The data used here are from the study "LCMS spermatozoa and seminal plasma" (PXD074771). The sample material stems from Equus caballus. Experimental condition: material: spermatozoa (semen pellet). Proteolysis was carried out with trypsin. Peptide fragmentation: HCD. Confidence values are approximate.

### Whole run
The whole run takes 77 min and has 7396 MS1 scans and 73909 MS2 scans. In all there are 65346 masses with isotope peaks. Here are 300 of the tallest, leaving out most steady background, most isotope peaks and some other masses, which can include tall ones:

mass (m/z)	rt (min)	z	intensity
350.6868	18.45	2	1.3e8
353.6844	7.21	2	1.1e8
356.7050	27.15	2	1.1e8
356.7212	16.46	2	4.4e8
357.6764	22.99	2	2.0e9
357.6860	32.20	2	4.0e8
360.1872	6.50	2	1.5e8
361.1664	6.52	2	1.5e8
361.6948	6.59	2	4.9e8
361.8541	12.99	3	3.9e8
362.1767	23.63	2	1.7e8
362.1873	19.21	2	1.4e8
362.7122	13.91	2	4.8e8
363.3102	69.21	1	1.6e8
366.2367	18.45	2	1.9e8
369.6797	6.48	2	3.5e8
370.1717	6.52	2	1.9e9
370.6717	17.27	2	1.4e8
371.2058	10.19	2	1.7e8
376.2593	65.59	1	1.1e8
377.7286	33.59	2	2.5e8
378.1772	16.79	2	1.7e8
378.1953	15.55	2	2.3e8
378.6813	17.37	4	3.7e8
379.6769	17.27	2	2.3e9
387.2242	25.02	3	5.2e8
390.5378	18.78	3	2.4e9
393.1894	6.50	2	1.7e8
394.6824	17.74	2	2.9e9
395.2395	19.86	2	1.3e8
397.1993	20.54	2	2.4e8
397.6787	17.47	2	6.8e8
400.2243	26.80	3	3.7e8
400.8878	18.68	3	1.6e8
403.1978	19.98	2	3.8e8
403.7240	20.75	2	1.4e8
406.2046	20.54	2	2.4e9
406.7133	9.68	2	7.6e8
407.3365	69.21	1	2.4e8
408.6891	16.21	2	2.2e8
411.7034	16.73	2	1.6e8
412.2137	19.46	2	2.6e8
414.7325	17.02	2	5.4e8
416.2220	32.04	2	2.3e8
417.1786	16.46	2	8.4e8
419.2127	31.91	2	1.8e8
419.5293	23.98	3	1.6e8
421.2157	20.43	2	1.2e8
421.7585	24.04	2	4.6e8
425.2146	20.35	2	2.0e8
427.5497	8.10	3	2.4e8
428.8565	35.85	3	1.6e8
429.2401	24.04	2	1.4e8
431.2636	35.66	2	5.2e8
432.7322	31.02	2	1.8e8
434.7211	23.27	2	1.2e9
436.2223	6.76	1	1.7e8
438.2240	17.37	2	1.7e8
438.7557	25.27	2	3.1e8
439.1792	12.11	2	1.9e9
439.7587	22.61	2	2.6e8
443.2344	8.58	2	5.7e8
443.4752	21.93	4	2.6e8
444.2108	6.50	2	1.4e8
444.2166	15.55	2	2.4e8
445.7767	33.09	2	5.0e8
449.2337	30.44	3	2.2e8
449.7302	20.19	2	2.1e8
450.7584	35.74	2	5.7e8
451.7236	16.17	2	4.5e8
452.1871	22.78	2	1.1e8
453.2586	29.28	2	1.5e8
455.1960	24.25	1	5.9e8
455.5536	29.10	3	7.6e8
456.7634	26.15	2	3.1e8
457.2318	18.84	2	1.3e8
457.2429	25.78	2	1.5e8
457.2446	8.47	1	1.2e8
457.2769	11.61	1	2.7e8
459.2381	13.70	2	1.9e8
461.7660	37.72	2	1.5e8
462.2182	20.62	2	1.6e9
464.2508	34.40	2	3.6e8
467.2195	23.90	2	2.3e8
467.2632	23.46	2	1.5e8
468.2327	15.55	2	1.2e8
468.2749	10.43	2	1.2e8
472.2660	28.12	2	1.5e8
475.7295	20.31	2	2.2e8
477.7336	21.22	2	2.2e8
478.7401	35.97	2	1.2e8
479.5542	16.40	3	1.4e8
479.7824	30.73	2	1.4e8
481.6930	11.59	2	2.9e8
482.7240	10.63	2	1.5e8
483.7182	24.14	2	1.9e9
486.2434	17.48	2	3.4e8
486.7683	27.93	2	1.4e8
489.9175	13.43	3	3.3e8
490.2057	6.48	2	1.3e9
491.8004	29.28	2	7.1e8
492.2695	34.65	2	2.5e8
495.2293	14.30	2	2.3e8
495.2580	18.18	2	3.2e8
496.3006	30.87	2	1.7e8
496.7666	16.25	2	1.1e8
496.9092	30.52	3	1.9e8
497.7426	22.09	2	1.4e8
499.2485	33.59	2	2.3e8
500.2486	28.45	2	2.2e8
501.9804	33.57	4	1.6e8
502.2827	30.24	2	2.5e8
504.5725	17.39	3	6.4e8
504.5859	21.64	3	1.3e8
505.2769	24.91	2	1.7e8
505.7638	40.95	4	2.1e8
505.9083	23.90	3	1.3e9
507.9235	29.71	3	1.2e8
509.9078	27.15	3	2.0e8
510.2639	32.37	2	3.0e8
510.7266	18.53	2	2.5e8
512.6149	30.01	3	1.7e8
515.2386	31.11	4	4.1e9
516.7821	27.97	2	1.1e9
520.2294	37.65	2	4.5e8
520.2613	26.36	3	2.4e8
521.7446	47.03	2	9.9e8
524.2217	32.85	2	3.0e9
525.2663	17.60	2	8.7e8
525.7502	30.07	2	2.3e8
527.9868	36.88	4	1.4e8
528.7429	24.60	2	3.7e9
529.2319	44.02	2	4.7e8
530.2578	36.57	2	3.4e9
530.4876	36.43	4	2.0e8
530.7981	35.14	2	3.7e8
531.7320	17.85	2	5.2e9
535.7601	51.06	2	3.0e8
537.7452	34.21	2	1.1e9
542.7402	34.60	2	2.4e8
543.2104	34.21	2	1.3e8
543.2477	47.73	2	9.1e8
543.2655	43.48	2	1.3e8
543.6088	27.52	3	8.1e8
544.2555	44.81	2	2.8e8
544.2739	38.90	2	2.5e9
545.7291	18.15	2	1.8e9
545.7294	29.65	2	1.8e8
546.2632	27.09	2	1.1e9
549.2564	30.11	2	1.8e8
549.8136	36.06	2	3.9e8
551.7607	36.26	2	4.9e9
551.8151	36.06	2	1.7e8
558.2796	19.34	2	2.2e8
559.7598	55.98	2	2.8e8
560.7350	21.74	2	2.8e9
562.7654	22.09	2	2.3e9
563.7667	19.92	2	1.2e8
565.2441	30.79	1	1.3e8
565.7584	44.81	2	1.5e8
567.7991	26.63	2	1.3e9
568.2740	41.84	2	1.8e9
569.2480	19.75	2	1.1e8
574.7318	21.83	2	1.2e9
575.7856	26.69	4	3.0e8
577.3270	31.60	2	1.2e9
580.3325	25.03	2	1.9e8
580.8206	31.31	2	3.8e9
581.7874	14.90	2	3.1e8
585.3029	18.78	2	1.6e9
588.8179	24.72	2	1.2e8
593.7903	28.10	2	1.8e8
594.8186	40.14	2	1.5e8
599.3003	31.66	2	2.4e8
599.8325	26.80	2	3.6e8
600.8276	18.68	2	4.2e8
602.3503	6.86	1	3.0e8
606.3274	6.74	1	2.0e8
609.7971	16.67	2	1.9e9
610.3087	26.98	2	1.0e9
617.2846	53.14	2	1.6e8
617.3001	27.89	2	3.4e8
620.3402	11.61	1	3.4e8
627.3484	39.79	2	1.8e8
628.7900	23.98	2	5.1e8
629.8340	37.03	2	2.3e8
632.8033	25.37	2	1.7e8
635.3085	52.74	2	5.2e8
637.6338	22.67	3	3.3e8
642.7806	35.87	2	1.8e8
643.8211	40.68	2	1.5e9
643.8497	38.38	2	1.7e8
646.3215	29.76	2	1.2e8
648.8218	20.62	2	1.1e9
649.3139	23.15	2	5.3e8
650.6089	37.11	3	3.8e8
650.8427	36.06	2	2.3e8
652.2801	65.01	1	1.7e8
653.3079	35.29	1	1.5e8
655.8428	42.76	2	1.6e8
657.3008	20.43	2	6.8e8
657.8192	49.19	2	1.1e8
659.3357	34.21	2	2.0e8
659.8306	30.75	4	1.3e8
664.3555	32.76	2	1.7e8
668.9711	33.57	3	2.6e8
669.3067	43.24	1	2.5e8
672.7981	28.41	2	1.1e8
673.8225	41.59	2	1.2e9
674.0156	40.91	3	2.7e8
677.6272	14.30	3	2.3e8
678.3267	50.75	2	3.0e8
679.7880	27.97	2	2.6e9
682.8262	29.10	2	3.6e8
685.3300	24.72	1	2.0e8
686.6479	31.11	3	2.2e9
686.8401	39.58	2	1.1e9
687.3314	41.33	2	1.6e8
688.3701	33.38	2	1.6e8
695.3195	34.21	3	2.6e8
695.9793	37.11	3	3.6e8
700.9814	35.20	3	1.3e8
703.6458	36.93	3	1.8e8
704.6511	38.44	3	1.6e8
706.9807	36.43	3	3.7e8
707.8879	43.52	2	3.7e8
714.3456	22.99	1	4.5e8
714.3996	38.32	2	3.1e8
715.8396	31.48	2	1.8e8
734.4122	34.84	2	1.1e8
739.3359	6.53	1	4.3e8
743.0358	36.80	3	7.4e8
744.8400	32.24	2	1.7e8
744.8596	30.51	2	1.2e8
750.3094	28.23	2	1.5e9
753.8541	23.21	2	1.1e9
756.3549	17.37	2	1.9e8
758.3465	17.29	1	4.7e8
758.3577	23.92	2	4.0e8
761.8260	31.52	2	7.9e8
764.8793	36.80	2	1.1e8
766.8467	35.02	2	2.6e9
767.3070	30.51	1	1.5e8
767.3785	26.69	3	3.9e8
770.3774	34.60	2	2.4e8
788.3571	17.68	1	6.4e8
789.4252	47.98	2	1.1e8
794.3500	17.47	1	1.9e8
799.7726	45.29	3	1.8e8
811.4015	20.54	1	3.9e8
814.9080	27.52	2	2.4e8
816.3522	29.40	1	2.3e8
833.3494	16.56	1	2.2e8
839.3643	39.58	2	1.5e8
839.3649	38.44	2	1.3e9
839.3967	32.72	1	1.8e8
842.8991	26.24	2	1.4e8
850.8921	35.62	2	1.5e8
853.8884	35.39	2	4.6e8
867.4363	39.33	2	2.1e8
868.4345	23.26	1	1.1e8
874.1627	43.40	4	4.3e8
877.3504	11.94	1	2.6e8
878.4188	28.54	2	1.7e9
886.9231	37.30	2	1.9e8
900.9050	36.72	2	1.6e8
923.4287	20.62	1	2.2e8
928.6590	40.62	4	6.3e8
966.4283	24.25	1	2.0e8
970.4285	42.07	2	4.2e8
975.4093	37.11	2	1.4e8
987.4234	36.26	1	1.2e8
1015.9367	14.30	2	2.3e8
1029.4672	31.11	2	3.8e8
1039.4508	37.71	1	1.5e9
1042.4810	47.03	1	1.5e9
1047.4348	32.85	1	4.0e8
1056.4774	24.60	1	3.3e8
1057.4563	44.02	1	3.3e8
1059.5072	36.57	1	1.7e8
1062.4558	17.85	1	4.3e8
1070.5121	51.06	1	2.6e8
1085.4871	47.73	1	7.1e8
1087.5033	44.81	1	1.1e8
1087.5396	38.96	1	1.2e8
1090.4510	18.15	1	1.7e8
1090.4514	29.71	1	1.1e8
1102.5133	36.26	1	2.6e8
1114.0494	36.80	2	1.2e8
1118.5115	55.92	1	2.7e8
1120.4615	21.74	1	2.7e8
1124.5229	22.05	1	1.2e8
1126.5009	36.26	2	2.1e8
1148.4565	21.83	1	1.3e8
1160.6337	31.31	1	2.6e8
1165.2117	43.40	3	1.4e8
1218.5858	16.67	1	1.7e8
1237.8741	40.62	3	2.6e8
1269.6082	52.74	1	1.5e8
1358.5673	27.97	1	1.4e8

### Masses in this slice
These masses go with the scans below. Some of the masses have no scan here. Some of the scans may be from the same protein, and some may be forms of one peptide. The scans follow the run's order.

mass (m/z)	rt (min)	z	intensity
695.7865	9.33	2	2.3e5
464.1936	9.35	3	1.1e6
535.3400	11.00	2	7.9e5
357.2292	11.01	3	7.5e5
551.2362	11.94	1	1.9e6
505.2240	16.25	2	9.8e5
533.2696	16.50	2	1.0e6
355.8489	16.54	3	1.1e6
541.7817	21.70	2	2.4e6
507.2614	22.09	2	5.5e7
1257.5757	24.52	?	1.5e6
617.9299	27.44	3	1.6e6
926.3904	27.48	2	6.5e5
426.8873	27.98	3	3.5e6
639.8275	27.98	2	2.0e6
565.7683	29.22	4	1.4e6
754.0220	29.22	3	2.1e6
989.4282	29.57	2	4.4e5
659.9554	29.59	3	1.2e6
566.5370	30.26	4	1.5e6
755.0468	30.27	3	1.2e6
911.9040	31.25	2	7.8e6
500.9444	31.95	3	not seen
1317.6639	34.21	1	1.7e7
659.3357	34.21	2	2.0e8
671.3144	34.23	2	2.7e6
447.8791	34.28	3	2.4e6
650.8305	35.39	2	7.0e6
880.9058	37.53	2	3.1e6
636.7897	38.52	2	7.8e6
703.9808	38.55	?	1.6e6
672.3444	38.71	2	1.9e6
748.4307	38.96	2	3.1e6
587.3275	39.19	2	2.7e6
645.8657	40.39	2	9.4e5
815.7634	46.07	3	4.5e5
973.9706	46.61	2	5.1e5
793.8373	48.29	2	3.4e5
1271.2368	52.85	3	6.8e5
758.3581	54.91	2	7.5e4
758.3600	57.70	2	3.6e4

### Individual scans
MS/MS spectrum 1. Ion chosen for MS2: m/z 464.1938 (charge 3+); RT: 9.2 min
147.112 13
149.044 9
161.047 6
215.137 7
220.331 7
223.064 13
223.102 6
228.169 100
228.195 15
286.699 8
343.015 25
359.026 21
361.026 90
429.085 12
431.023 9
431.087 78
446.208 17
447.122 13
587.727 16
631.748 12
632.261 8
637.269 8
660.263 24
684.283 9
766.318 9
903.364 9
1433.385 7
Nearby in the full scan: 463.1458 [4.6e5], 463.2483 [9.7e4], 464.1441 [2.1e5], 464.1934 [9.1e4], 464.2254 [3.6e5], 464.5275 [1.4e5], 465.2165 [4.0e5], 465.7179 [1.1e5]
Ions assigned: [(147.112, "y1"), (587.727, "y9-NH3^2"), (631.748, "y10^2"), (637.269, "y5"), (660.263, "y11^2"), (766.318, "y6"), (903.364, "y7")]
Putative peptide: AGAQC[+57.0215]HEGLC[+57.0215]C[+57.0215]K - firm, 99%

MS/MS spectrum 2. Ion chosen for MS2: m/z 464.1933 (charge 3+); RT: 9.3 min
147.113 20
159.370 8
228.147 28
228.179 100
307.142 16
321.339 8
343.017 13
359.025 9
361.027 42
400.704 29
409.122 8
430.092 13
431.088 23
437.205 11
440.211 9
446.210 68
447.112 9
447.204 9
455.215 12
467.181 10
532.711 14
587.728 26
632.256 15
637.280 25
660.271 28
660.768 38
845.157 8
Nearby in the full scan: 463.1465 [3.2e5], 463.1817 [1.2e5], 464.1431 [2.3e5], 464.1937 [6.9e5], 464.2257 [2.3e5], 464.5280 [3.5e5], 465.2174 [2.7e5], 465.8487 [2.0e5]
The same precursor as scan 1 and at about the same time. Shared peaks include that scan's y1, y5 and y11^2.
Ions assigned: [(147.113, "y1"), (307.142, "y2"), (467.181, "y3"), (587.728, "y9-NH3^2"), (637.280, "y5"), (660.271, "y11^2"), (660.768, "y11^2 isotope")]
Putative peptide: AGAQC[+57.0215]HEGLC[+57.0215]C[+57.0215]K - good, 90%

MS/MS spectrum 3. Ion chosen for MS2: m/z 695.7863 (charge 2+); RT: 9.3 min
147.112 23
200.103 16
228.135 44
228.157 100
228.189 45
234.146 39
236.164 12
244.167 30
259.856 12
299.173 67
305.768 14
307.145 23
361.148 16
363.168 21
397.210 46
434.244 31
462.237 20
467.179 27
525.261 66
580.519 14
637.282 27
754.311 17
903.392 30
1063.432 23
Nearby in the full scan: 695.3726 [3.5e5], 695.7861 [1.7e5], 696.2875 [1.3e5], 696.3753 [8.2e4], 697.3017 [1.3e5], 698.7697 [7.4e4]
Same neutral mass as scan 2, in a different charge state and at about the same time. The peaks in common include that scan's y1, y2, y3 and y5.
Ions assigned: [(147.112, "y1"), (200.103, "b3"), (307.145, "y2"), (467.179, "y3"), (637.282, "y5"), (754.311, "b7"), (903.392, "y7"), (1063.432, "y8")]
Putative peptide: AGAQC[+57.0215]HEGLC[+57.0215]C[+57.0215]K - firm, 99%

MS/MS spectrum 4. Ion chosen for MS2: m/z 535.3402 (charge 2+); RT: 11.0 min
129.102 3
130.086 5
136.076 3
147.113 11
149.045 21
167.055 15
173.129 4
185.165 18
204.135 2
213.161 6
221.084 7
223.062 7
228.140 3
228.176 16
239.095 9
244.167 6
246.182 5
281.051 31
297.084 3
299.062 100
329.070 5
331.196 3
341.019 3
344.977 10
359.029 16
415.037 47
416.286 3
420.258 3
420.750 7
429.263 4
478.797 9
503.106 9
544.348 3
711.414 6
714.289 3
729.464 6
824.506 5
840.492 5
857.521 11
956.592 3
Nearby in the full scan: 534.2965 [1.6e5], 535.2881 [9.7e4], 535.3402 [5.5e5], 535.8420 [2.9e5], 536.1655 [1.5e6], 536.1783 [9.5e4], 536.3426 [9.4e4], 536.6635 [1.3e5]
Ions assigned: [(129.102, "y1-H2O"), (130.086, "y1-NH3"), (147.113, "y1"), (185.165, "a2"), (213.161, "b2"), (246.182, "y2"), (416.286, "y4"), (420.750, "y7-NH3^2"), (429.263, "y7^2"), (478.797, "y8^2"), (544.348, "y5"), (711.414, "b6"), (729.464, "y6"), (824.506, "b7"), (840.492, "y7-NH3"), (857.521, "y7"), (956.592, "y8")]
Putative peptide: IVQK[+57.0215]QGIVK - good, 90%

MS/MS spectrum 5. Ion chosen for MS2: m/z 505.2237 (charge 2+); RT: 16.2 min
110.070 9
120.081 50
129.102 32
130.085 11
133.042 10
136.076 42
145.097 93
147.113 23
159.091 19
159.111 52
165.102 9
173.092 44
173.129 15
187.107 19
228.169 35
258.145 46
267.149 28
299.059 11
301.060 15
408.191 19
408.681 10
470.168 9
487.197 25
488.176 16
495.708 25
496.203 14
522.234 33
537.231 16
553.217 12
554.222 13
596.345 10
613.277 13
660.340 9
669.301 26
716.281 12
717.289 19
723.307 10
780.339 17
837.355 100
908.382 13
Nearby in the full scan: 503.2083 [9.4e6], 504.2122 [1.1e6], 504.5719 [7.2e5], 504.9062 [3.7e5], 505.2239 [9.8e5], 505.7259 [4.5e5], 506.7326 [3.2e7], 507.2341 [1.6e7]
Ions assigned: [(129.102, "y1-H2O"), (130.085, "y1-NH3"), (133.042, "imm(C(cam))"), (145.097, "a2"), (147.113, "y1"), (159.091, "imm(W)"), (173.092, "b2"), (408.191, "y3"), (537.231, "y4"), (723.307, "y5"), (780.339, "y6"), (837.355, "y7"), (908.382, "y8")]
Putative peptide: TAGGWEC[+57.0215]TK - firm, 99%

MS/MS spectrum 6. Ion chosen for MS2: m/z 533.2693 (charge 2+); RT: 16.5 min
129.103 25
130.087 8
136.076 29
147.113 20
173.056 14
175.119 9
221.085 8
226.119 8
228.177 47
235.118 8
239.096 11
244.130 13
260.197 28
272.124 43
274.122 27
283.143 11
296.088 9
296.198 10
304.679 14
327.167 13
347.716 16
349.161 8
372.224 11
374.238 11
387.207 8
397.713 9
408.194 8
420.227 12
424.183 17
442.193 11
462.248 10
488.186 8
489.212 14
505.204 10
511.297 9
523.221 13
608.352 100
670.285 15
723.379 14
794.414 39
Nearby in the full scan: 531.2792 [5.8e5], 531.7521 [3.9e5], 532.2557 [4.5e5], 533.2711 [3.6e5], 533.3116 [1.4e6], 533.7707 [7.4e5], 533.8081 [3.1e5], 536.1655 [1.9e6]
Ions assigned: [(129.103, "y1-H2O"), (130.087, "y1-NH3"), (147.113, "y1"), (173.056, "b2"), (235.118, "int PH"), (244.130, "a3"), (260.197, "y2"), (272.124, "b3"), (304.679, "y5^2"), (349.161, "int PHN"), (374.238, "y3"), (397.713, "y7^2"), (462.248, "int PHNL"), (511.297, "y4"), (608.352, "y5"), (723.379, "y6"), (794.414, "y7")]
Putative peptide: DGVADPHNLK - firm, 99%

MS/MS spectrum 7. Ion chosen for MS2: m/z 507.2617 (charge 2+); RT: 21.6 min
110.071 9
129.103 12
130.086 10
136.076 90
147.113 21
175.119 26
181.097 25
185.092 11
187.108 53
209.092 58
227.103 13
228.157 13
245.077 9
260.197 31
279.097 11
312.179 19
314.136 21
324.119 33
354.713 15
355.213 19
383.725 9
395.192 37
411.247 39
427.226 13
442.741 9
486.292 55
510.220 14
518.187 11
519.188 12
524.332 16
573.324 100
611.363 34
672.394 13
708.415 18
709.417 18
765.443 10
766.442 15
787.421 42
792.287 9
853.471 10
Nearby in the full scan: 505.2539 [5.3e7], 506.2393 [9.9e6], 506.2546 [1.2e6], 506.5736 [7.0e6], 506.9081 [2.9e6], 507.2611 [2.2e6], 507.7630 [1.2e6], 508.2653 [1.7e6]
Ions assigned: [(129.103, "y1-H2O"), (130.086, "y1-NH3"), (147.113, "y1"), (185.092, "int SP"), (187.108, "int VS"), (209.092, "b2-H2O"), (227.103, "b2"), (260.197, "y2"), (314.136, "a3"), (324.119, "b3-H2O"), (442.741, "y8^2"), (486.292, "y4"), (510.220, "b5-H2O"), (573.324, "y5"), (672.394, "y6"), (787.421, "y7")]
Putative peptide: EPDVSPEIK - fair, 70%; else EPDVSPELK - speculative, 30%
Looks chimeric with: QEYDESGPSIVHR [z=3] - y1 175.119, y2 312.179, y3 411.247, y4 524.332, y5 611.363, y6 708.415

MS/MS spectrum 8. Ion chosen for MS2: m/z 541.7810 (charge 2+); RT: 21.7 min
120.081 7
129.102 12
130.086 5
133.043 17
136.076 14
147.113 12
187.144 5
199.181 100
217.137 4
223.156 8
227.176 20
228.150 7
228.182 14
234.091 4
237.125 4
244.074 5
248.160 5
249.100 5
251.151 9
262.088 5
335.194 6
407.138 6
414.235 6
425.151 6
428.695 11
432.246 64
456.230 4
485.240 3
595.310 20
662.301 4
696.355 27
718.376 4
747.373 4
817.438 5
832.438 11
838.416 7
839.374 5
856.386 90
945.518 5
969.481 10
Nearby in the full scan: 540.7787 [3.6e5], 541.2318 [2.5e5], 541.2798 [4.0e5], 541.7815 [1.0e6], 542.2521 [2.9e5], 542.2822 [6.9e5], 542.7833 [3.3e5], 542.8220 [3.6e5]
Ions assigned: [(129.102, "y1-H2O"), (130.086, "y1-NH3"), (133.043, "imm(C(cam))"), (136.076, "imm(Y)"), (147.113, "y1"), (199.181, "a2"), (227.176, "b2"), (234.091, "int C[+57.0215]T-CO"), (244.074, "int C[+57.0215]T-H2O"), (248.160, "y2"), (262.088, "int C[+57.0215]T"), (335.194, "y3"), (407.138, "int C[+57.0215]TY-H2O"), (414.235, "y4-H2O"), (425.151, "int C[+57.0215]TY"), (428.695, "y7^2"), (432.246, "y4"), (485.240, "y8^2"), (595.310, "y5"), (696.355, "y6"), (856.386, "y7"), (969.481, "y8")]
Putative peptide: LIC[+57.0215]TYPSTK - firm, 99%

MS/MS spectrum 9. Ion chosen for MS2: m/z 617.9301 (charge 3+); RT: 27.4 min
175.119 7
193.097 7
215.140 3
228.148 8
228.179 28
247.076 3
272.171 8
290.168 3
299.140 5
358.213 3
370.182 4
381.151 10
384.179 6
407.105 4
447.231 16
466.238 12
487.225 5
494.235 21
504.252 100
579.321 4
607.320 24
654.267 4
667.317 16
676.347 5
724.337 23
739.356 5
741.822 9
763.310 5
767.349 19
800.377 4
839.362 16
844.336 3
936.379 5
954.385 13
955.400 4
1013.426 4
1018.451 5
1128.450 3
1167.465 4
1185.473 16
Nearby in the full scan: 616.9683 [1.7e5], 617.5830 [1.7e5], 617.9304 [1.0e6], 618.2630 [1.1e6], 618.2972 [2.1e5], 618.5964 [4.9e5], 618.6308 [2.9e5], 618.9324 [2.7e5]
Ions assigned: [(175.119, "y1"), (247.076, "int MD"), (381.151, "b4"), (384.179, "b7^2"), (407.105, "int C[+57.0215]MD"), (447.231, "y4"), (466.238, "a5"), (487.225, "y5-NH3"), (494.235, "b5"), (504.252, "y5"), (579.321, "a6"), (607.320, "b6"), (667.317, "y6"), (724.337, "y7"), (739.356, "a7"), (767.349, "b7"), (839.362, "y8"), (936.379, "y9-H2O"), (954.385, "y9"), (1013.426, "b9"), (1128.450, "b10"), (1167.465, "b11-H2O"), (1185.473, "b11")]
Putative peptide: AGDHIIC[+57.0215]MDDGYGGTNR - firm, 99%

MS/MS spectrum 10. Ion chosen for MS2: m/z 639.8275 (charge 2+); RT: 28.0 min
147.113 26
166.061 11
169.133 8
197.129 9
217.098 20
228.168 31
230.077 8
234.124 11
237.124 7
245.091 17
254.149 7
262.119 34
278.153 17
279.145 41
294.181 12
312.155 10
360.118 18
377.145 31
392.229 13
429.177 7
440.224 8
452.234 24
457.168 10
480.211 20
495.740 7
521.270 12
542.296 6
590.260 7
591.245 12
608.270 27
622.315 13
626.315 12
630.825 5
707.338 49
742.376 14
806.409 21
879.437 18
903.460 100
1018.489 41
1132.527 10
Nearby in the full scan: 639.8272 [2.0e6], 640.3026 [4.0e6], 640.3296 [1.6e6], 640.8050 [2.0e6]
Ions assigned: [(147.113, "y1"), (254.149, "b3-H2O"), (294.181, "y2"), (440.224, "y7^2"), (495.740, "y8-NH3^2"), (542.296, "y4"), (630.825, "precursor-H2O^2"), (742.376, "y6"), (879.437, "y7")]
Putative peptide: GTLQHAETFFK - good, 90%
Looks chimeric with: FNDPVVQSDMK [z=2] - b2 262.119, y2 278.153, b3 377.145, y4 480.211, y5 608.270, y6 707.338, y7 806.409, y8 903.460, y9 1018.489, y10 1132.527

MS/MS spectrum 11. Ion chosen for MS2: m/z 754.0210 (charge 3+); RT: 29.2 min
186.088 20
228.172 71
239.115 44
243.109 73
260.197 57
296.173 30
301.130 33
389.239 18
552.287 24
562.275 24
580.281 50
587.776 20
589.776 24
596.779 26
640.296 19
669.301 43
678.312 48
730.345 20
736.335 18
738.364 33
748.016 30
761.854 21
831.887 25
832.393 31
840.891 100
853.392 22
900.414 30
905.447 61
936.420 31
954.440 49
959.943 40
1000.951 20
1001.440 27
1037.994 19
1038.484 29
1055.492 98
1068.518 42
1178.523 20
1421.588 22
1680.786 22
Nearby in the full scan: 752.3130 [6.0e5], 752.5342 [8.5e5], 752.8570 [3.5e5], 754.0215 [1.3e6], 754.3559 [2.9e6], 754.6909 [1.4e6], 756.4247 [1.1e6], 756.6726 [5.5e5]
Ions assigned: [(186.088, "b2"), (239.115, "int TH"), (243.109, "b3"), (260.197, "y2"), (301.130, "int YH"), (389.239, "y3"), (552.287, "a6"), (562.275, "b6-H2O"), (580.281, "b6"), (587.776, "y10-H2O^2"), (596.779, "y10^2"), (669.301, "y11-H2O^2"), (678.312, "y11^2"), (730.345, "y19^3"), (738.364, "y6"), (748.016, "precursor-H2O^3"), (761.854, "b14^2"), (831.887, "y14-H2O^2"), (832.393, "y14-NH3^2"), (840.891, "y14^2"), (853.392, "y7"), (900.414, "y15-H2O^2"), (905.447, "b9"), (936.420, "b17^2"), (954.440, "y8"), (959.943, "y16^2"), (1000.951, "b18^2"), (1037.994, "y18^2"), (1055.492, "y9"), (1068.518, "b10"), (1680.786, "y14")]
Putative peptide: ANGVTHPIDYHTTDYADEIK - firm, 99%

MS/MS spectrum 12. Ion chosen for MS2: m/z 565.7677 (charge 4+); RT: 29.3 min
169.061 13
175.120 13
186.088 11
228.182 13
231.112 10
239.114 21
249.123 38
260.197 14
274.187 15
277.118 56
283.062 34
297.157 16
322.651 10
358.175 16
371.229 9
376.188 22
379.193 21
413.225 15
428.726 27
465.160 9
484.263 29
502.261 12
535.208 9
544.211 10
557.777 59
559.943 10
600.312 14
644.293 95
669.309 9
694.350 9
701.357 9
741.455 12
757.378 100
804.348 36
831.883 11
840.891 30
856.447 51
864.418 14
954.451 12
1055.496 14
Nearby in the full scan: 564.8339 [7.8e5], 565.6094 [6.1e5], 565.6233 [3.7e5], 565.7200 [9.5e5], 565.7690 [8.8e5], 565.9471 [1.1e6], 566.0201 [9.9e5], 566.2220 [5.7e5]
The same neutral mass as scan 11, in a different charge state and at about the same time. Shared peaks include that scan's b2, y2, y8, y9 and y14^2.
Ions assigned: [(169.061, "b2-NH3"), (186.088, "b2"), (260.197, "y2"), (371.229, "y3-H2O"), (669.309, "y11-H2O^2"), (831.883, "y14-H2O^2"), (840.891, "y14^2"), (954.451, "y8"), (1055.496, "y9")]
Putative peptide: ANGVTHPIDYHTTDYADEIK - good, 90%

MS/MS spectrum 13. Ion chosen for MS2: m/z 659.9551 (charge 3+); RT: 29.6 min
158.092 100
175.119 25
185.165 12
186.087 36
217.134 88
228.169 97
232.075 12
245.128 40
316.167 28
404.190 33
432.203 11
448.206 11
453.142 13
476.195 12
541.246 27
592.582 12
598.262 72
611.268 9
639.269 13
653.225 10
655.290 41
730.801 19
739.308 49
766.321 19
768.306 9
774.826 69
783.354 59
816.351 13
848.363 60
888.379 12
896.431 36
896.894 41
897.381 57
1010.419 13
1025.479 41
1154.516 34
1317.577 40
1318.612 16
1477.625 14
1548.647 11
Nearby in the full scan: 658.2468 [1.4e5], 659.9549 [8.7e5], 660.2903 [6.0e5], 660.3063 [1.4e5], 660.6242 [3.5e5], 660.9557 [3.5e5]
Ions assigned: [(158.092, "a2"), (175.119, "y1"), (186.087, "b2"), (217.134, "int PF-CO"), (232.075, "int AC[+57.0215]"), (245.128, "int PF"), (316.167, "int APF"), (404.190, "y3"), (453.142, "int C[+57.0215]YE"), (476.195, "int PFAC[+57.0215]"), (541.246, "y4"), (598.262, "y14^3"), (655.290, "y5"), (730.801, "y11-NH3^2"), (739.308, "y11^2"), (766.321, "y6-NH3"), (768.306, "int PFAC[+57.0215]YE"), (774.826, "y12^2"), (783.354, "y6"), (848.363, "y13^2"), (888.379, "y14-NH3^2"), (896.431, "y7"), (896.894, "y14^2"), (1025.479, "y8"), (1154.516, "y9"), (1317.577, "y10"), (1477.625, "y11"), (1548.647, "y12")]
Putative peptide: NAPFAC[+57.0215]YEEIQNHNDR - firm, 99%

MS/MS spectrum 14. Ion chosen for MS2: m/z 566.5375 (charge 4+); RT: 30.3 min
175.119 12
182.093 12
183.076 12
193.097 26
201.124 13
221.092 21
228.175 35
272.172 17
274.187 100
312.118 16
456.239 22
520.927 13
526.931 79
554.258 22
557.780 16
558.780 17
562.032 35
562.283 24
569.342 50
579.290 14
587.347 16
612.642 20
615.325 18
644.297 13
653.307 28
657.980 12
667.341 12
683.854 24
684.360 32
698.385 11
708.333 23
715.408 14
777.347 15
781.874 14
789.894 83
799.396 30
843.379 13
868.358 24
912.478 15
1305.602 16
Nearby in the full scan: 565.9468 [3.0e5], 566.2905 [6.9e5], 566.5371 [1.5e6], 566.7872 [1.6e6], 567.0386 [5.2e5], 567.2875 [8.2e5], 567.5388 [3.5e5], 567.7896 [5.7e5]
Ions assigned: [(175.119, "y1"), (182.093, "b2-H2O"), (183.076, "b2-NH3"), (274.187, "y2"), (312.118, "b3-NH3"), (456.239, "y11^3"), (526.931, "y13^3"), (554.258, "b6-H2O"), (558.780, "y9^2"), (562.032, "precursor-H2O^4"), (562.283, "precursor-NH3^4"), (612.642, "y16^3"), (615.325, "y10^2"), (667.341, "b7-H2O"), (683.854, "y11^2"), (684.360, "y11^2 isotope"), (789.894, "y13^2")]
Putative peptide: QAEVSGIPDHLTNC[+57.0215]VRPDVR - good, 90%

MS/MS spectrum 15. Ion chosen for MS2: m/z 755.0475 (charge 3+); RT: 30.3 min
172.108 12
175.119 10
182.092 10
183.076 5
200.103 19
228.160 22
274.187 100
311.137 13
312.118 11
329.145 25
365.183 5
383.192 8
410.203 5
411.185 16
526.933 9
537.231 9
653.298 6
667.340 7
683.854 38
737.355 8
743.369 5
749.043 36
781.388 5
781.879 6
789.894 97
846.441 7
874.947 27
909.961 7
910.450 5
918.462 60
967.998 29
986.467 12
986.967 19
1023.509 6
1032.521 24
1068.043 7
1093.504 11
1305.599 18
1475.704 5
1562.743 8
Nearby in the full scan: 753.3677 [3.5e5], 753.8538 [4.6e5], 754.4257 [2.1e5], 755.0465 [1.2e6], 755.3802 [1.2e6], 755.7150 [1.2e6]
Same neutral mass as scan 14, in a different charge state and at about the same time. The peaks in common include scan 14's y1, y2, y11^2 and y13^2.
Ions assigned: [(172.108, "a2"), (175.119, "y1"), (182.092, "b2-H2O"), (183.076, "b2-NH3"), (200.103, "b2"), (274.187, "y2"), (311.137, "b3-H2O"), (312.118, "b3-NH3"), (329.145, "b3"), (383.192, "int GIPD"), (410.203, "b4-H2O"), (411.185, "b4-NH3"), (667.340, "b7-H2O"), (683.854, "y11^2"), (749.043, "precursor-H2O^3"), (781.388, "y13-NH3^2"), (789.894, "y13^2"), (846.441, "y14^2"), (874.947, "y15^2"), (918.462, "y16^2"), (967.998, "y17^2"), (986.467, "b18-H2O^2"), (986.967, "b18-NH3^2"), (1023.509, "y18-H2O^2"), (1032.521, "y18^2"), (1068.043, "y19^2")]
Putative peptide: QAEVSGIPDHLTNC[+57.0215]VRPDVR - firm, 99%

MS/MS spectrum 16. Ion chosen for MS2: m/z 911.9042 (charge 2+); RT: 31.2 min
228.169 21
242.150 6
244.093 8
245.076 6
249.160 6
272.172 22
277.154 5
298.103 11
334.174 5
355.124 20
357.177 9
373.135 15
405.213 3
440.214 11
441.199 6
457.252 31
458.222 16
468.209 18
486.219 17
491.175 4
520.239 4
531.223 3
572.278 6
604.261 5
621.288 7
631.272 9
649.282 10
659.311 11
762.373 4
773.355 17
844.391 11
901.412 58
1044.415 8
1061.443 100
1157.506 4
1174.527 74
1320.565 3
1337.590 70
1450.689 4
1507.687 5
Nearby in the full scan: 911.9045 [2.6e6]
Ions assigned: [(242.150, "int AGL"), (244.093, "int DAG"), (245.076, "b2"), (249.160, "int LY-CO"), (272.172, "y2"), (277.154, "int LY"), (298.103, "b3-H2O"), (334.174, "int GLY"), (355.124, "b4-H2O"), (357.177, "int DAGL"), (373.135, "b4"), (405.213, "int AGLY"), (457.252, "y4"), (458.222, "a5"), (468.209, "b5-H2O"), (486.219, "b5"), (531.223, "y10^2"), (572.278, "y5"), (621.288, "a6"), (631.272, "b6-H2O"), (649.282, "b6"), (659.311, "y6"), (762.373, "b7"), (773.355, "y7"), (844.391, "y8"), (901.412, "y9"), (1044.415, "y10-NH3"), (1061.443, "y10"), (1157.506, "y11-NH3"), (1174.527, "y11"), (1320.565, "y12-NH3"), (1337.590, "y12"), (1507.687, "y14")]
Putative peptide: EDAGLYLC[+57.0215]GANSDGQPR - fair, 75%

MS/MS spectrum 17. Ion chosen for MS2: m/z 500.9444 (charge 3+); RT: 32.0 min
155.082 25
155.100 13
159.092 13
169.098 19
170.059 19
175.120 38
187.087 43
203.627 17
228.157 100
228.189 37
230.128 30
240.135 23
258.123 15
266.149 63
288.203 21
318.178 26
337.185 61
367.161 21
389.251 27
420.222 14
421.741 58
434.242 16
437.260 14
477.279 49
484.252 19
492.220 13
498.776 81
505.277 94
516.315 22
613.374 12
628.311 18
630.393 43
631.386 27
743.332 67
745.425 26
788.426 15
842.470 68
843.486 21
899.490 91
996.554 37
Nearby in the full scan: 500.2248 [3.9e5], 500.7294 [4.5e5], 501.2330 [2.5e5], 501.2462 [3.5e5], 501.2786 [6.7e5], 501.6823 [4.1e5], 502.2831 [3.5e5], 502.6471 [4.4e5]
Ions assigned: [(155.082, "int PG"), (169.098, "b2"), (175.120, "y1"), (240.135, "b3"), (266.149, "int APP"), (288.203, "y2"), (337.185, "b4"), (367.161, "int PGPD"), (389.251, "y3"), (420.222, "int PPAPG"), (421.741, "y7^2"), (434.242, "b5"), (477.279, "a6"), (498.776, "y9^2"), (505.277, "b6"), (613.374, "y5-NH3"), (630.393, "y5"), (745.425, "y6"), (842.470, "y7"), (899.490, "y8"), (996.554, "y9")]
Putative peptide: PAAPPAPGPDQLTLR - firm, 99%

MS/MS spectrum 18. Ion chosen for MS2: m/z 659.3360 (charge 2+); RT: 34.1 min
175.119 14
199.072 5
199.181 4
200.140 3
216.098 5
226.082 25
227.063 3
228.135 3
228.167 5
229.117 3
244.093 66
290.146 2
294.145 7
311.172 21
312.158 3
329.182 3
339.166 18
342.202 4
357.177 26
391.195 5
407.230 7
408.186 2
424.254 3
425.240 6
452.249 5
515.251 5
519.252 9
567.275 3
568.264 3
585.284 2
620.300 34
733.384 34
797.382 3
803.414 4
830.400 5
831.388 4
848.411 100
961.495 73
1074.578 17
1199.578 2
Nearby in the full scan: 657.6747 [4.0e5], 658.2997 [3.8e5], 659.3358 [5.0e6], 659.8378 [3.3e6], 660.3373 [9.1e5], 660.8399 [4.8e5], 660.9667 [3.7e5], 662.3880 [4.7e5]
Ions assigned: [(175.119, "y1"), (200.140, "int NI-CO"), (216.098, "a2"), (226.082, "b2-H2O"), (227.063, "b2-NH3"), (228.135, "int NI"), (229.117, "int ID"), (244.093, "b2"), (290.146, "y2"), (329.182, "a3"), (339.166, "b3-H2O"), (342.202, "int IID"), (357.177, "b3"), (391.195, "y3"), (452.249, "b4-H2O"), (519.252, "y4"), (567.275, "b5-H2O"), (568.264, "b5-NH3"), (585.284, "b5"), (620.300, "y5"), (733.384, "y6"), (830.400, "y7-H2O"), (831.388, "y7-NH3"), (848.411, "y7"), (961.495, "y8"), (1074.578, "y9")]
Putative peptide: ENIIDLTQTDR - firm, 99%

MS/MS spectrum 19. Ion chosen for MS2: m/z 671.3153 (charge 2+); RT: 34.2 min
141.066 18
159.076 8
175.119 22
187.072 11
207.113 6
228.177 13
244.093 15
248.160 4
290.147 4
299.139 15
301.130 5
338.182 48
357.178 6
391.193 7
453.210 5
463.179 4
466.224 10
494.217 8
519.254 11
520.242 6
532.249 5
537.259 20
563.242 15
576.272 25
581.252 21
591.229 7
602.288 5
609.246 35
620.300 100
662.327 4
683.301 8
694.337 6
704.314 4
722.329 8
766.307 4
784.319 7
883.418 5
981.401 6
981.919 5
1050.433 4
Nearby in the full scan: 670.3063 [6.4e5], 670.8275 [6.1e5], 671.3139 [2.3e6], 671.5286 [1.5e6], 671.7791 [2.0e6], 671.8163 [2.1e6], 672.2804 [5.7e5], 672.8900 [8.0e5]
Compared with scan 18, the neutral mass is about 23.96 Da heavier. Shared peaks include that scan's b2, b3, y1, y2, y3, y4 and y5. Moved by the same mass: that scan's b5 to 609.246.
Ions assigned: [(175.119, "y1"), (244.093, "b2"), (290.147, "y2"), (357.178, "b3"), (391.193, "y3"), (519.254, "y4"), (581.252, "a5"), (602.288, "y5-H2O"), (609.246, "b5"), (620.300, "y5"), (694.337, "a6"), (704.314, "b6-H2O"), (722.329, "b6")]
Putative peptide: ENIIDLTQTDR plus an aluminium ion in place of three protons (+23.958 Da), site not determined - good, 90%

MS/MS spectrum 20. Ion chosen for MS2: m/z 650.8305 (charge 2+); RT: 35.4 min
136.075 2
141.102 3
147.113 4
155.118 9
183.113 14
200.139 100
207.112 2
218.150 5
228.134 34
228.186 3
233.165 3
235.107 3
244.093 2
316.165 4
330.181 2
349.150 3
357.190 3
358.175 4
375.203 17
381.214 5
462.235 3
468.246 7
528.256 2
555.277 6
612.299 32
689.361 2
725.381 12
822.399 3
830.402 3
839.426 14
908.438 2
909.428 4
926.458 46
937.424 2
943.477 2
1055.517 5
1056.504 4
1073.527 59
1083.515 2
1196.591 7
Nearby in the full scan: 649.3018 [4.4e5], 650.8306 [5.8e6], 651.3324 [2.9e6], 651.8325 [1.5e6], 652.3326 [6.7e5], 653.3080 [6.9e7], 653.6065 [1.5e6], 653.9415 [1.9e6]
Ions assigned: [(136.075, "imm(Y)"), (147.113, "y1"), (200.139, "a2"), (207.112, "int FS-CO"), (218.150, "y2"), (228.134, "b2"), (235.107, "int FS"), (349.150, "int FSN"), (357.190, "b3-H2O"), (358.175, "b3-NH3"), (375.203, "b3"), (381.214, "y3"), (462.235, "b4"), (468.246, "y4"), (528.256, "y10-H2O^2"), (555.277, "y5"), (612.299, "y6"), (689.361, "b6"), (725.381, "y7"), (822.399, "y8-NH3"), (839.426, "y8"), (909.428, "y9-NH3"), (926.458, "y9"), (1055.517, "y10-H2O"), (1056.504, "y10-NH3"), (1073.527, "y10"), (1083.515, "b10")]
Putative peptide: NLFSNLGSSYAK - firm, 99%

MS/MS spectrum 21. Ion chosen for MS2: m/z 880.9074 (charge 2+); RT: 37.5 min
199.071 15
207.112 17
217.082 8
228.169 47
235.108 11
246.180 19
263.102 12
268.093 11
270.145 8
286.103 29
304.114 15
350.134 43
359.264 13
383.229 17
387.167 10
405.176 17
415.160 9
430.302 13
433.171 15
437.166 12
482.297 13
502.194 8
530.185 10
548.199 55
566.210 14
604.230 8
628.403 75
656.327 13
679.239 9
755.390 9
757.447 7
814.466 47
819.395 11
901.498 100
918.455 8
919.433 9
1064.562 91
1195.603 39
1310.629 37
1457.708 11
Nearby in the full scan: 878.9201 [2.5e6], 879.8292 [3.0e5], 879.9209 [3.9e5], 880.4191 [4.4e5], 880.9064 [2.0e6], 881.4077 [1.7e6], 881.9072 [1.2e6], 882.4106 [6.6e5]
Ions assigned: [(199.071, "b2-H2O"), (207.112, "int SF-CO"), (217.082, "b2"), (228.169, "y2-H2O"), (235.108, "int SF"), (246.180, "y2"), (263.102, "int FD"), (270.145, "int PTA"), (286.103, "b3-H2O"), (304.114, "b3"), (350.134, "int SFD"), (359.264, "y3"), (383.229, "int PTAL"), (430.302, "y4"), (433.171, "b4-H2O"), (437.166, "int SSFD"), (482.297, "int PTALV"), (548.199, "b5-H2O"), (566.210, "b5"), (628.403, "y6"), (679.239, "b6-H2O"), (757.447, "y7"), (814.466, "y8"), (901.498, "y9"), (1064.562, "y10"), (1195.603, "y11"), (1310.629, "y12"), (1457.708, "y13")]
Putative peptide: ESSFDMYSGEPTALVK - firm, 99%

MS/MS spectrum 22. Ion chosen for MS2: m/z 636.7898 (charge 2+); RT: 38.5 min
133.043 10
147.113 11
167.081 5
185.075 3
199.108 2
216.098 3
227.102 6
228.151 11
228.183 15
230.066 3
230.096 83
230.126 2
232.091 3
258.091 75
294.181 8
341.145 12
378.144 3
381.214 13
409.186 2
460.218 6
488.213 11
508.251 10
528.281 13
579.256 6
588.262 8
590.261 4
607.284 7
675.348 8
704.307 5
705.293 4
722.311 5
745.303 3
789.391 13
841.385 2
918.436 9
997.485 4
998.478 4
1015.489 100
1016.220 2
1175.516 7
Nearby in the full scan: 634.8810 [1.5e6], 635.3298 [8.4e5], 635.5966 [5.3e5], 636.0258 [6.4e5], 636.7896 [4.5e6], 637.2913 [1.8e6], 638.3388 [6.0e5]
Ions assigned: [(133.043, "imm(C(cam))"), (147.113, "y1"), (199.108, "int PE-CO"), (227.102, "int PE"), (230.096, "a2"), (258.091, "b2"), (294.181, "y2"), (341.145, "int PEN"), (381.214, "y3"), (409.186, "int NFF"), (488.213, "int PENF"), (508.251, "y8^2"), (528.281, "y4"), (579.256, "y9-H2O^2"), (588.262, "y9^2"), (675.348, "y5"), (722.311, "int PENFFS"), (745.303, "b6"), (789.391, "y6"), (918.436, "y7"), (997.485, "y8-H2O"), (1015.489, "y8"), (1175.516, "y9")]
Putative peptide: PC[+57.0215]PENFFSFK - firm, 99%

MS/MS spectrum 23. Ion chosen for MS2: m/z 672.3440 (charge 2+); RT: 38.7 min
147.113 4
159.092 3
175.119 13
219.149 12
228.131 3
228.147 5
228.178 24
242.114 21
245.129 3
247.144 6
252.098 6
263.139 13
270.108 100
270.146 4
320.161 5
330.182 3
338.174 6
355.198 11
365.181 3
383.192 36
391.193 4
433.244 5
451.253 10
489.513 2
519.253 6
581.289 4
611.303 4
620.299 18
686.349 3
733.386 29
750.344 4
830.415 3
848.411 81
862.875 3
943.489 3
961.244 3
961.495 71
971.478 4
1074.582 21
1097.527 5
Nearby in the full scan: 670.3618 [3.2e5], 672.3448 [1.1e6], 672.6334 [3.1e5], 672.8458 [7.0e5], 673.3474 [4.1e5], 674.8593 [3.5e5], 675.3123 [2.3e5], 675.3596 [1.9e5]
Against scan 18, this peptide measures about 26.02 Da heavier. The peaks in common include scan 18's y1, y3, y4, y5, y6, y7, y8 and y9. Moved by the same mass: that scan's b2 to 270.108, b3 to 383.192, b5 to 611.303.
Ions assigned: [(175.119, "y1"), (242.114, "a2"), (252.098, "b2-H2O"), (270.108, "b2"), (355.198, "a3"), (365.181, "b3-H2O"), (383.192, "b3"), (391.193, "y3"), (519.253, "y4"), (611.303, "b5"), (620.299, "y5"), (733.386, "y6"), (848.411, "y7"), (943.489, "y8-H2O"), (961.495, "y8"), (1074.582, "y9")]
Putative peptide: [+26.0157]-ENIIDLTQTDR - good, 90%

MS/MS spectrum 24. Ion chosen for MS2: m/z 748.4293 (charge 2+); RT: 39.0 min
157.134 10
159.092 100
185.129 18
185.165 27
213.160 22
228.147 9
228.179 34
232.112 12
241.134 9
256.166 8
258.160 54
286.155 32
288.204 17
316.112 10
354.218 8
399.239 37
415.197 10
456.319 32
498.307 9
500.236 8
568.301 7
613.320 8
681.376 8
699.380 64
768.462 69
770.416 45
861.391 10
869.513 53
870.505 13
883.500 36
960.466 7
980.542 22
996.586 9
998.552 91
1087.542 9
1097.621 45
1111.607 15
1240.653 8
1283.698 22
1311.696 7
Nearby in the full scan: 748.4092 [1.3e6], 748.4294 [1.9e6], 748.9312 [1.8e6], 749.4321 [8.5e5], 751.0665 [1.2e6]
Ions assigned: [(159.092, "imm(W)"), (185.165, "a2"), (213.160, "b2"), (258.160, "int VW-CO"), (286.155, "int VW"), (399.239, "b3"), (415.197, "int WVE"), (456.319, "y4"), (498.307, "b4"), (768.462, "y7"), (869.513, "y8"), (980.542, "y9-H2O"), (998.552, "y9"), (1097.621, "y10"), (1283.698, "y11")]
Putative peptide: LVWVETPTNPVLK - firm, 99%

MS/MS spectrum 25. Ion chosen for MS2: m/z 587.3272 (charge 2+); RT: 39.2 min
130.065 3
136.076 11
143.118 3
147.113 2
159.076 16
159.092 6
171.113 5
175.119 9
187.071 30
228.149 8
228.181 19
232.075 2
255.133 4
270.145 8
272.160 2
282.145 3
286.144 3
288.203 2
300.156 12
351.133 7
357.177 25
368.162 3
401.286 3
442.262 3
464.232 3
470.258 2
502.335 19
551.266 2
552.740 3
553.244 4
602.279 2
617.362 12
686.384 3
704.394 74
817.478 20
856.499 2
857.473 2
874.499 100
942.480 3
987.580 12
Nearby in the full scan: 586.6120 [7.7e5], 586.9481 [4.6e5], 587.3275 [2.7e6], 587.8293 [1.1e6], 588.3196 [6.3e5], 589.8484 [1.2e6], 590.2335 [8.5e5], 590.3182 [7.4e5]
Ions assigned: [(143.118, "int LG-CO"), (159.076, "a2"), (171.113, "int LG"), (175.119, "y1"), (187.071, "b2"), (272.160, "a3"), (282.145, "b3-H2O"), (288.203, "y2"), (300.156, "b3"), (357.177, "b4"), (401.286, "y3"), (470.258, "b5"), (502.335, "y4"), (617.362, "y5"), (686.384, "y6-H2O"), (704.394, "y6"), (817.478, "y7"), (857.473, "y8-NH3"), (874.499, "y8"), (987.580, "y9")]
Putative peptide: DALGISDTLIR - firm, 99%

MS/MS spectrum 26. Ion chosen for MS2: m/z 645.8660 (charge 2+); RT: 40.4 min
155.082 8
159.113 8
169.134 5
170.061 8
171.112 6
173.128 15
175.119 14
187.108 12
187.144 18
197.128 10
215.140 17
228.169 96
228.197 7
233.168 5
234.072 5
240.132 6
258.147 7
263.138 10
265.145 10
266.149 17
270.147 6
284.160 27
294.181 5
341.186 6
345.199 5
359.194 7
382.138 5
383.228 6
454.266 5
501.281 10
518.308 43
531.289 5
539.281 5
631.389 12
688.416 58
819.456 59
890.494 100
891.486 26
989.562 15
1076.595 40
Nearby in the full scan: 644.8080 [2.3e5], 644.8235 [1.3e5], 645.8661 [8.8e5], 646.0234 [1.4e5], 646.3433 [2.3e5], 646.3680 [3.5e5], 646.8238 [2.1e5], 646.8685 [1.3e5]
Ions assigned: [(159.113, "int SV-CO"), (171.112, "int VA"), (175.119, "y1"), (187.108, "int SV"), (187.144, "a2"), (197.128, "b2-H2O"), (215.140, "b2"), (240.132, "int SVA-H2O"), (258.147, "int SVA"), (284.160, "b3-H2O"), (359.194, "int TSVA"), (383.228, "b4-H2O"), (454.266, "b5-H2O"), (501.281, "y4-NH3"), (518.308, "y4"), (631.389, "y5"), (688.416, "y6"), (819.456, "y7"), (890.494, "y8"), (989.562, "y9"), (1076.595, "y10")]
Putative peptide: LTSVAMGIPFVR - firm, 99%

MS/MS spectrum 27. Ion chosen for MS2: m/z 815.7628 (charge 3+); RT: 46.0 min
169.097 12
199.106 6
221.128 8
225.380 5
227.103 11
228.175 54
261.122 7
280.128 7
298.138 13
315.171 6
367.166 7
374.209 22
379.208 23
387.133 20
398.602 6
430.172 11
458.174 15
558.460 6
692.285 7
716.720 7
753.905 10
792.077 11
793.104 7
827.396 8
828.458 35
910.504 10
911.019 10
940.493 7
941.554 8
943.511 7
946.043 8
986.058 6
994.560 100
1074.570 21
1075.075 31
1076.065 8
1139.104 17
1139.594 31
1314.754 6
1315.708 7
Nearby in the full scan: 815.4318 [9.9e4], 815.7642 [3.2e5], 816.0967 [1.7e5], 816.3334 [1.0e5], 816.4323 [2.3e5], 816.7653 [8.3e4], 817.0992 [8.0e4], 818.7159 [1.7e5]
Ions assigned: [(169.097, "b2"), (199.106, "int PE-CO"), (227.103, "int PE"), (280.128, "b3-H2O"), (298.138, "b3"), (379.208, "y3"), (387.133, "int PEC[+57.0215]"), (458.174, "b4"), (716.720, "y19^3"), (827.396, "y7"), (910.504, "y16^2"), (940.493, "y8"), (946.043, "y17^2"), (986.058, "y18-NH3^2"), (994.560, "y18^2"), (1074.570, "y19^2"), (1075.075, "y19^2 isotope"), (1139.104, "y20^2")]
Putative peptide: APEC[+57.0215]PAGFVRPPLIIFSVDGFR - good, 90%

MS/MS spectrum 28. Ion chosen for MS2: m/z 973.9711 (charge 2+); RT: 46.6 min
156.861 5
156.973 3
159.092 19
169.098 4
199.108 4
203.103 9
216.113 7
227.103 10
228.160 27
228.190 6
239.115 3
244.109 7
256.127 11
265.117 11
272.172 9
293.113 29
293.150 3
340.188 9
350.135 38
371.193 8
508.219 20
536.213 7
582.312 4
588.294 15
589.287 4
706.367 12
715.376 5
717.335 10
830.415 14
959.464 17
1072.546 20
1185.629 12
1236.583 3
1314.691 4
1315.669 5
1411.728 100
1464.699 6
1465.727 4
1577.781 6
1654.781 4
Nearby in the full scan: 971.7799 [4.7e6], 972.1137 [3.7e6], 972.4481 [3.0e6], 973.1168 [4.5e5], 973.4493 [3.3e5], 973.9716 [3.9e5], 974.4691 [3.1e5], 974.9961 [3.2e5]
Ions assigned: [(159.092, "imm(W)"), (199.108, "int PE-CO"), (216.113, "int GW-CO"), (227.103, "int PE"), (244.109, "int GW"), (265.117, "a2"), (272.172, "y2"), (293.113, "b2"), (340.188, "int PEL"), (350.135, "b3"), (508.219, "a4"), (536.213, "b4"), (582.312, "int PELLE"), (588.294, "y5"), (706.367, "y12^2"), (717.335, "y6"), (830.415, "y7"), (959.464, "y8"), (1072.546, "y9"), (1185.629, "y10"), (1411.728, "y12")]
Putative peptide: YEGWPELLELEGC[+57.0215]VPR - firm, 99%

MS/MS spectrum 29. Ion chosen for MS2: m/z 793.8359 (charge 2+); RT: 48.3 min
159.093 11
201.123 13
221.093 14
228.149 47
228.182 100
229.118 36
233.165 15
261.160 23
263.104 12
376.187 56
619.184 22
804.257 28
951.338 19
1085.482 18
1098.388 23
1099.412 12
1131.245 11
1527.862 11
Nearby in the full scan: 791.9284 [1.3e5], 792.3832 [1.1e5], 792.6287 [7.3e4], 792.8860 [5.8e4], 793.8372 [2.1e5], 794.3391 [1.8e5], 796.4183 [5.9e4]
Ions assigned: none
Putative peptide: no peptide assigned

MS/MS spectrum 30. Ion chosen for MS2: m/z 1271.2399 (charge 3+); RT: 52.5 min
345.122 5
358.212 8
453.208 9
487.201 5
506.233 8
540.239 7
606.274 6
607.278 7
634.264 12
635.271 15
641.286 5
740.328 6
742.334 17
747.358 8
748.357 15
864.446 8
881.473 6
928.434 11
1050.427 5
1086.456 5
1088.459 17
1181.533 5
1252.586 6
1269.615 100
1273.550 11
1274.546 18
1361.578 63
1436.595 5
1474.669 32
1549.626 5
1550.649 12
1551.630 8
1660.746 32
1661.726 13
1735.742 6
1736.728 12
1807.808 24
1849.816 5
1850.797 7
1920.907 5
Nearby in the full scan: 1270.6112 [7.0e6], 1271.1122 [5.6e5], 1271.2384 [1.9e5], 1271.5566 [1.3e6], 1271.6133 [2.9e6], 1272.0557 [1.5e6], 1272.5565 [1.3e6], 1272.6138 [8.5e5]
Ions assigned: none
Putative peptide: unknown
A peptide near this m/z would explain some peaks: C[+57.0215]TTDGSLFWISWC[+57.0215]SVTTSYDR [z=2] - y3 453.208, y4 540.239, y5 641.286, y6 742.334, y8 928.434, b10 1181.533, y10 1274.546, y11 1361.578, y12 1474.669, y13 1660.746, y14 1807.808, y15 1920.907

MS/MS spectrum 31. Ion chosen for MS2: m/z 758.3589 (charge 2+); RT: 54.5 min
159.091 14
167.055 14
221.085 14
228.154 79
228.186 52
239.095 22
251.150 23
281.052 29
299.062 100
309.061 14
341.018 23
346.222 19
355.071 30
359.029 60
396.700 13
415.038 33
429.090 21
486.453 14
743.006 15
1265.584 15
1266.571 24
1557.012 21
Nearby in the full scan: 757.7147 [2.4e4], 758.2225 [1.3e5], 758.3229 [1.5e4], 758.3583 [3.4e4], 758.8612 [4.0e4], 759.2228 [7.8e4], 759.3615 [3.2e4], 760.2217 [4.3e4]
Ions assigned: none
Putative peptide: no reliable match

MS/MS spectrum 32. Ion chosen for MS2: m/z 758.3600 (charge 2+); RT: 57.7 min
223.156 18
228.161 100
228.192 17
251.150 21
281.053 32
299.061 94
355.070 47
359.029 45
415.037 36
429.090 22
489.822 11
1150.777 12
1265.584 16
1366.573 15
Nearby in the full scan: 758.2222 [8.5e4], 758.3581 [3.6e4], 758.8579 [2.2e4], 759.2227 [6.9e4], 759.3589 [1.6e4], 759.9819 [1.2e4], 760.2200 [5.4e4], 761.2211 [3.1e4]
Ions assigned: none
Putative peptide: none found

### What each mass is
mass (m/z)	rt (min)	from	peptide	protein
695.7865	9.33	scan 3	AGAQC[+57.0215]HEGLC[+57.0215]C[+57.0215]K	ADAM32
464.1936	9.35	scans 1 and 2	AGAQC[+57.0215]HEGLC[+57.0215]C[+57.0215]K	ADAM32
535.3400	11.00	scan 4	IVQK[+57.0215]QGIVK	Lipocalin/cytosolic fatty-acid binding domain-containing protein (A0A3Q2HX90)
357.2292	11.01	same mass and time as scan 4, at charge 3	IVQK[+57.0215]QGIVK	Lipocalin/cytosolic fatty-acid binding domain-containing protein (A0A3Q2HX90)
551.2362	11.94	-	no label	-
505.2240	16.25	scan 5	TAGGWEC[+57.0215]TK	ENPP2
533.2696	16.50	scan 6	DGVADPHNLK	FAHD2A
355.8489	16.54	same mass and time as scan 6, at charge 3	DGVADPHNLK	FAHD2A
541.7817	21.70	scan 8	LIC[+57.0215]TYPSTK	ADAM32
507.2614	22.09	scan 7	EPDVSPEIK (I or L uncertain)	Lipocalin/cytosolic fatty-acid binding domain-containing protein (A0A3Q2HX90)
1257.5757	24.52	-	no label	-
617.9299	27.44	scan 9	AGDHIIC[+57.0215]MDDGYGGTNR	CTH
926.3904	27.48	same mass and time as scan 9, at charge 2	AGDHIIC[+57.0215]MDDGYGGTNR	CTH
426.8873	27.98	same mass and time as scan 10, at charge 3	GTLQHAETFFK	CTH
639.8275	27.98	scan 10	GTLQHAETFFK	CTH
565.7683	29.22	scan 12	ANGVTHPIDYHTTDYADEIK	VAT1
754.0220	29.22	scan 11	ANGVTHPIDYHTTDYADEIK	VAT1
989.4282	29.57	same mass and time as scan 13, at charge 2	NAPFAC[+57.0215]YEEIQNHNDR	ADAM32
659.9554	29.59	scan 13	NAPFAC[+57.0215]YEEIQNHNDR	ADAM32
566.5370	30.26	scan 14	QAEVSGIPDHLTNC[+57.0215]VRPDVR	ENPP2
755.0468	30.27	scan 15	QAEVSGIPDHLTNC[+57.0215]VRPDVR	ENPP2
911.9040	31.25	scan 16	EDAGLYLC[+57.0215]GANSDGQPR (uncertain)	-
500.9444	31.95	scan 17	PAAPPAPGPDQLTLR	VAT1
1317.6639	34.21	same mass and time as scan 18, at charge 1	ENIIDLTQTDR	Lipocalin/cytosolic fatty-acid binding domain-containing protein (A0A3Q2HX90)
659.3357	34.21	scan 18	ENIIDLTQTDR	Lipocalin/cytosolic fatty-acid binding domain-containing protein (A0A3Q2HX90)
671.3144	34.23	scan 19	ENIIDLTQTDR plus an aluminium ion in place of three protons (+23.958 Da), site not determined	Lipocalin/cytosolic fatty-acid binding domain-containing protein (A0A3Q2HX90)
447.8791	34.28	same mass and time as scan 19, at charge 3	ENIIDLTQTDR and an aluminium ion in place of three protons (+23.958 Da), position not fixed by the fragments	Lipocalin/cytosolic fatty-acid binding domain-containing protein (A0A3Q2HX90)
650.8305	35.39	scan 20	NLFSNLGSSYAK	FAM3D
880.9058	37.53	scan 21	ESSFDMYSGEPTALVK	FAM3D
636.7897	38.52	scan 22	PC[+57.0215]PENFFSFK	FAM3D
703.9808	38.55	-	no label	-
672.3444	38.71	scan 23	[+26.0157]-ENIIDLTQTDR	Lipocalin/cytosolic fatty-acid binding domain-containing protein (A0A3Q2HX90)
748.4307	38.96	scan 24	LVWVETPTNPVLK	CTH
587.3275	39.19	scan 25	DALGISDTLIR	CTH
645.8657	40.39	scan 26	LTSVAMGIPFVR	HADHA
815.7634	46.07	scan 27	APEC[+57.0215]PAGFVRPPLIIFSVDGFR	ENPP2
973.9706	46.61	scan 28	YEGWPELLELEGC[+57.0215]VPR	FAM3D
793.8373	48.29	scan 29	no label	-
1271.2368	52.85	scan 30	no label	-
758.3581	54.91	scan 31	no label	-
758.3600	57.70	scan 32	no label	-

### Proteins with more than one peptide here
- Scans 1, 2, 3, 8 and 13: 3 peptides of ADAM metallopeptidase domain 32 (ADAM32, A0A9L0TQA6). These scans cover residues 429-440, 512-527 and 551-559 of its 756 residues.
- Scans 4, 7, 18, 19 and 23: 3 peptides of Lipocalin/cytosolic fatty-acid binding domain-containing protein (LOC111770574, A0A3Q2HX90). These scans cover residues 142-150 and 156-175 of its 187 residues.
- Scans 5, 14, 15 and 27: 3 peptides of Autotaxin (ENPP2, A0A3Q2HYR4). These scans cover residues 168-176, 225-246 and 787-806 of its 1011 residues.
- Scans 9, 10, 24 and 25: 4 peptides of Cystathionine gamma-lyase (CTH, A0A9L0R180). These scans cover residues 130-146, 180-192, 347-357 and 392-402 of its 432 residues.
- Scans 11, 12 and 17: 2 peptides of Synaptic vesicle membrane protein VAT-1 homolog (VAT1, F6XC16). These scans cover residues 75-89 and 238-257 of its 422 residues.
- Scans 20, 21, 22 and 28: 4 peptides of FAM3 metabolism regulating signaling molecule D (FAM3D, A0A3Q2HVV7). These scans cover residues 59-68, 115-130, 159-170 and 205-220 of its 223 residues.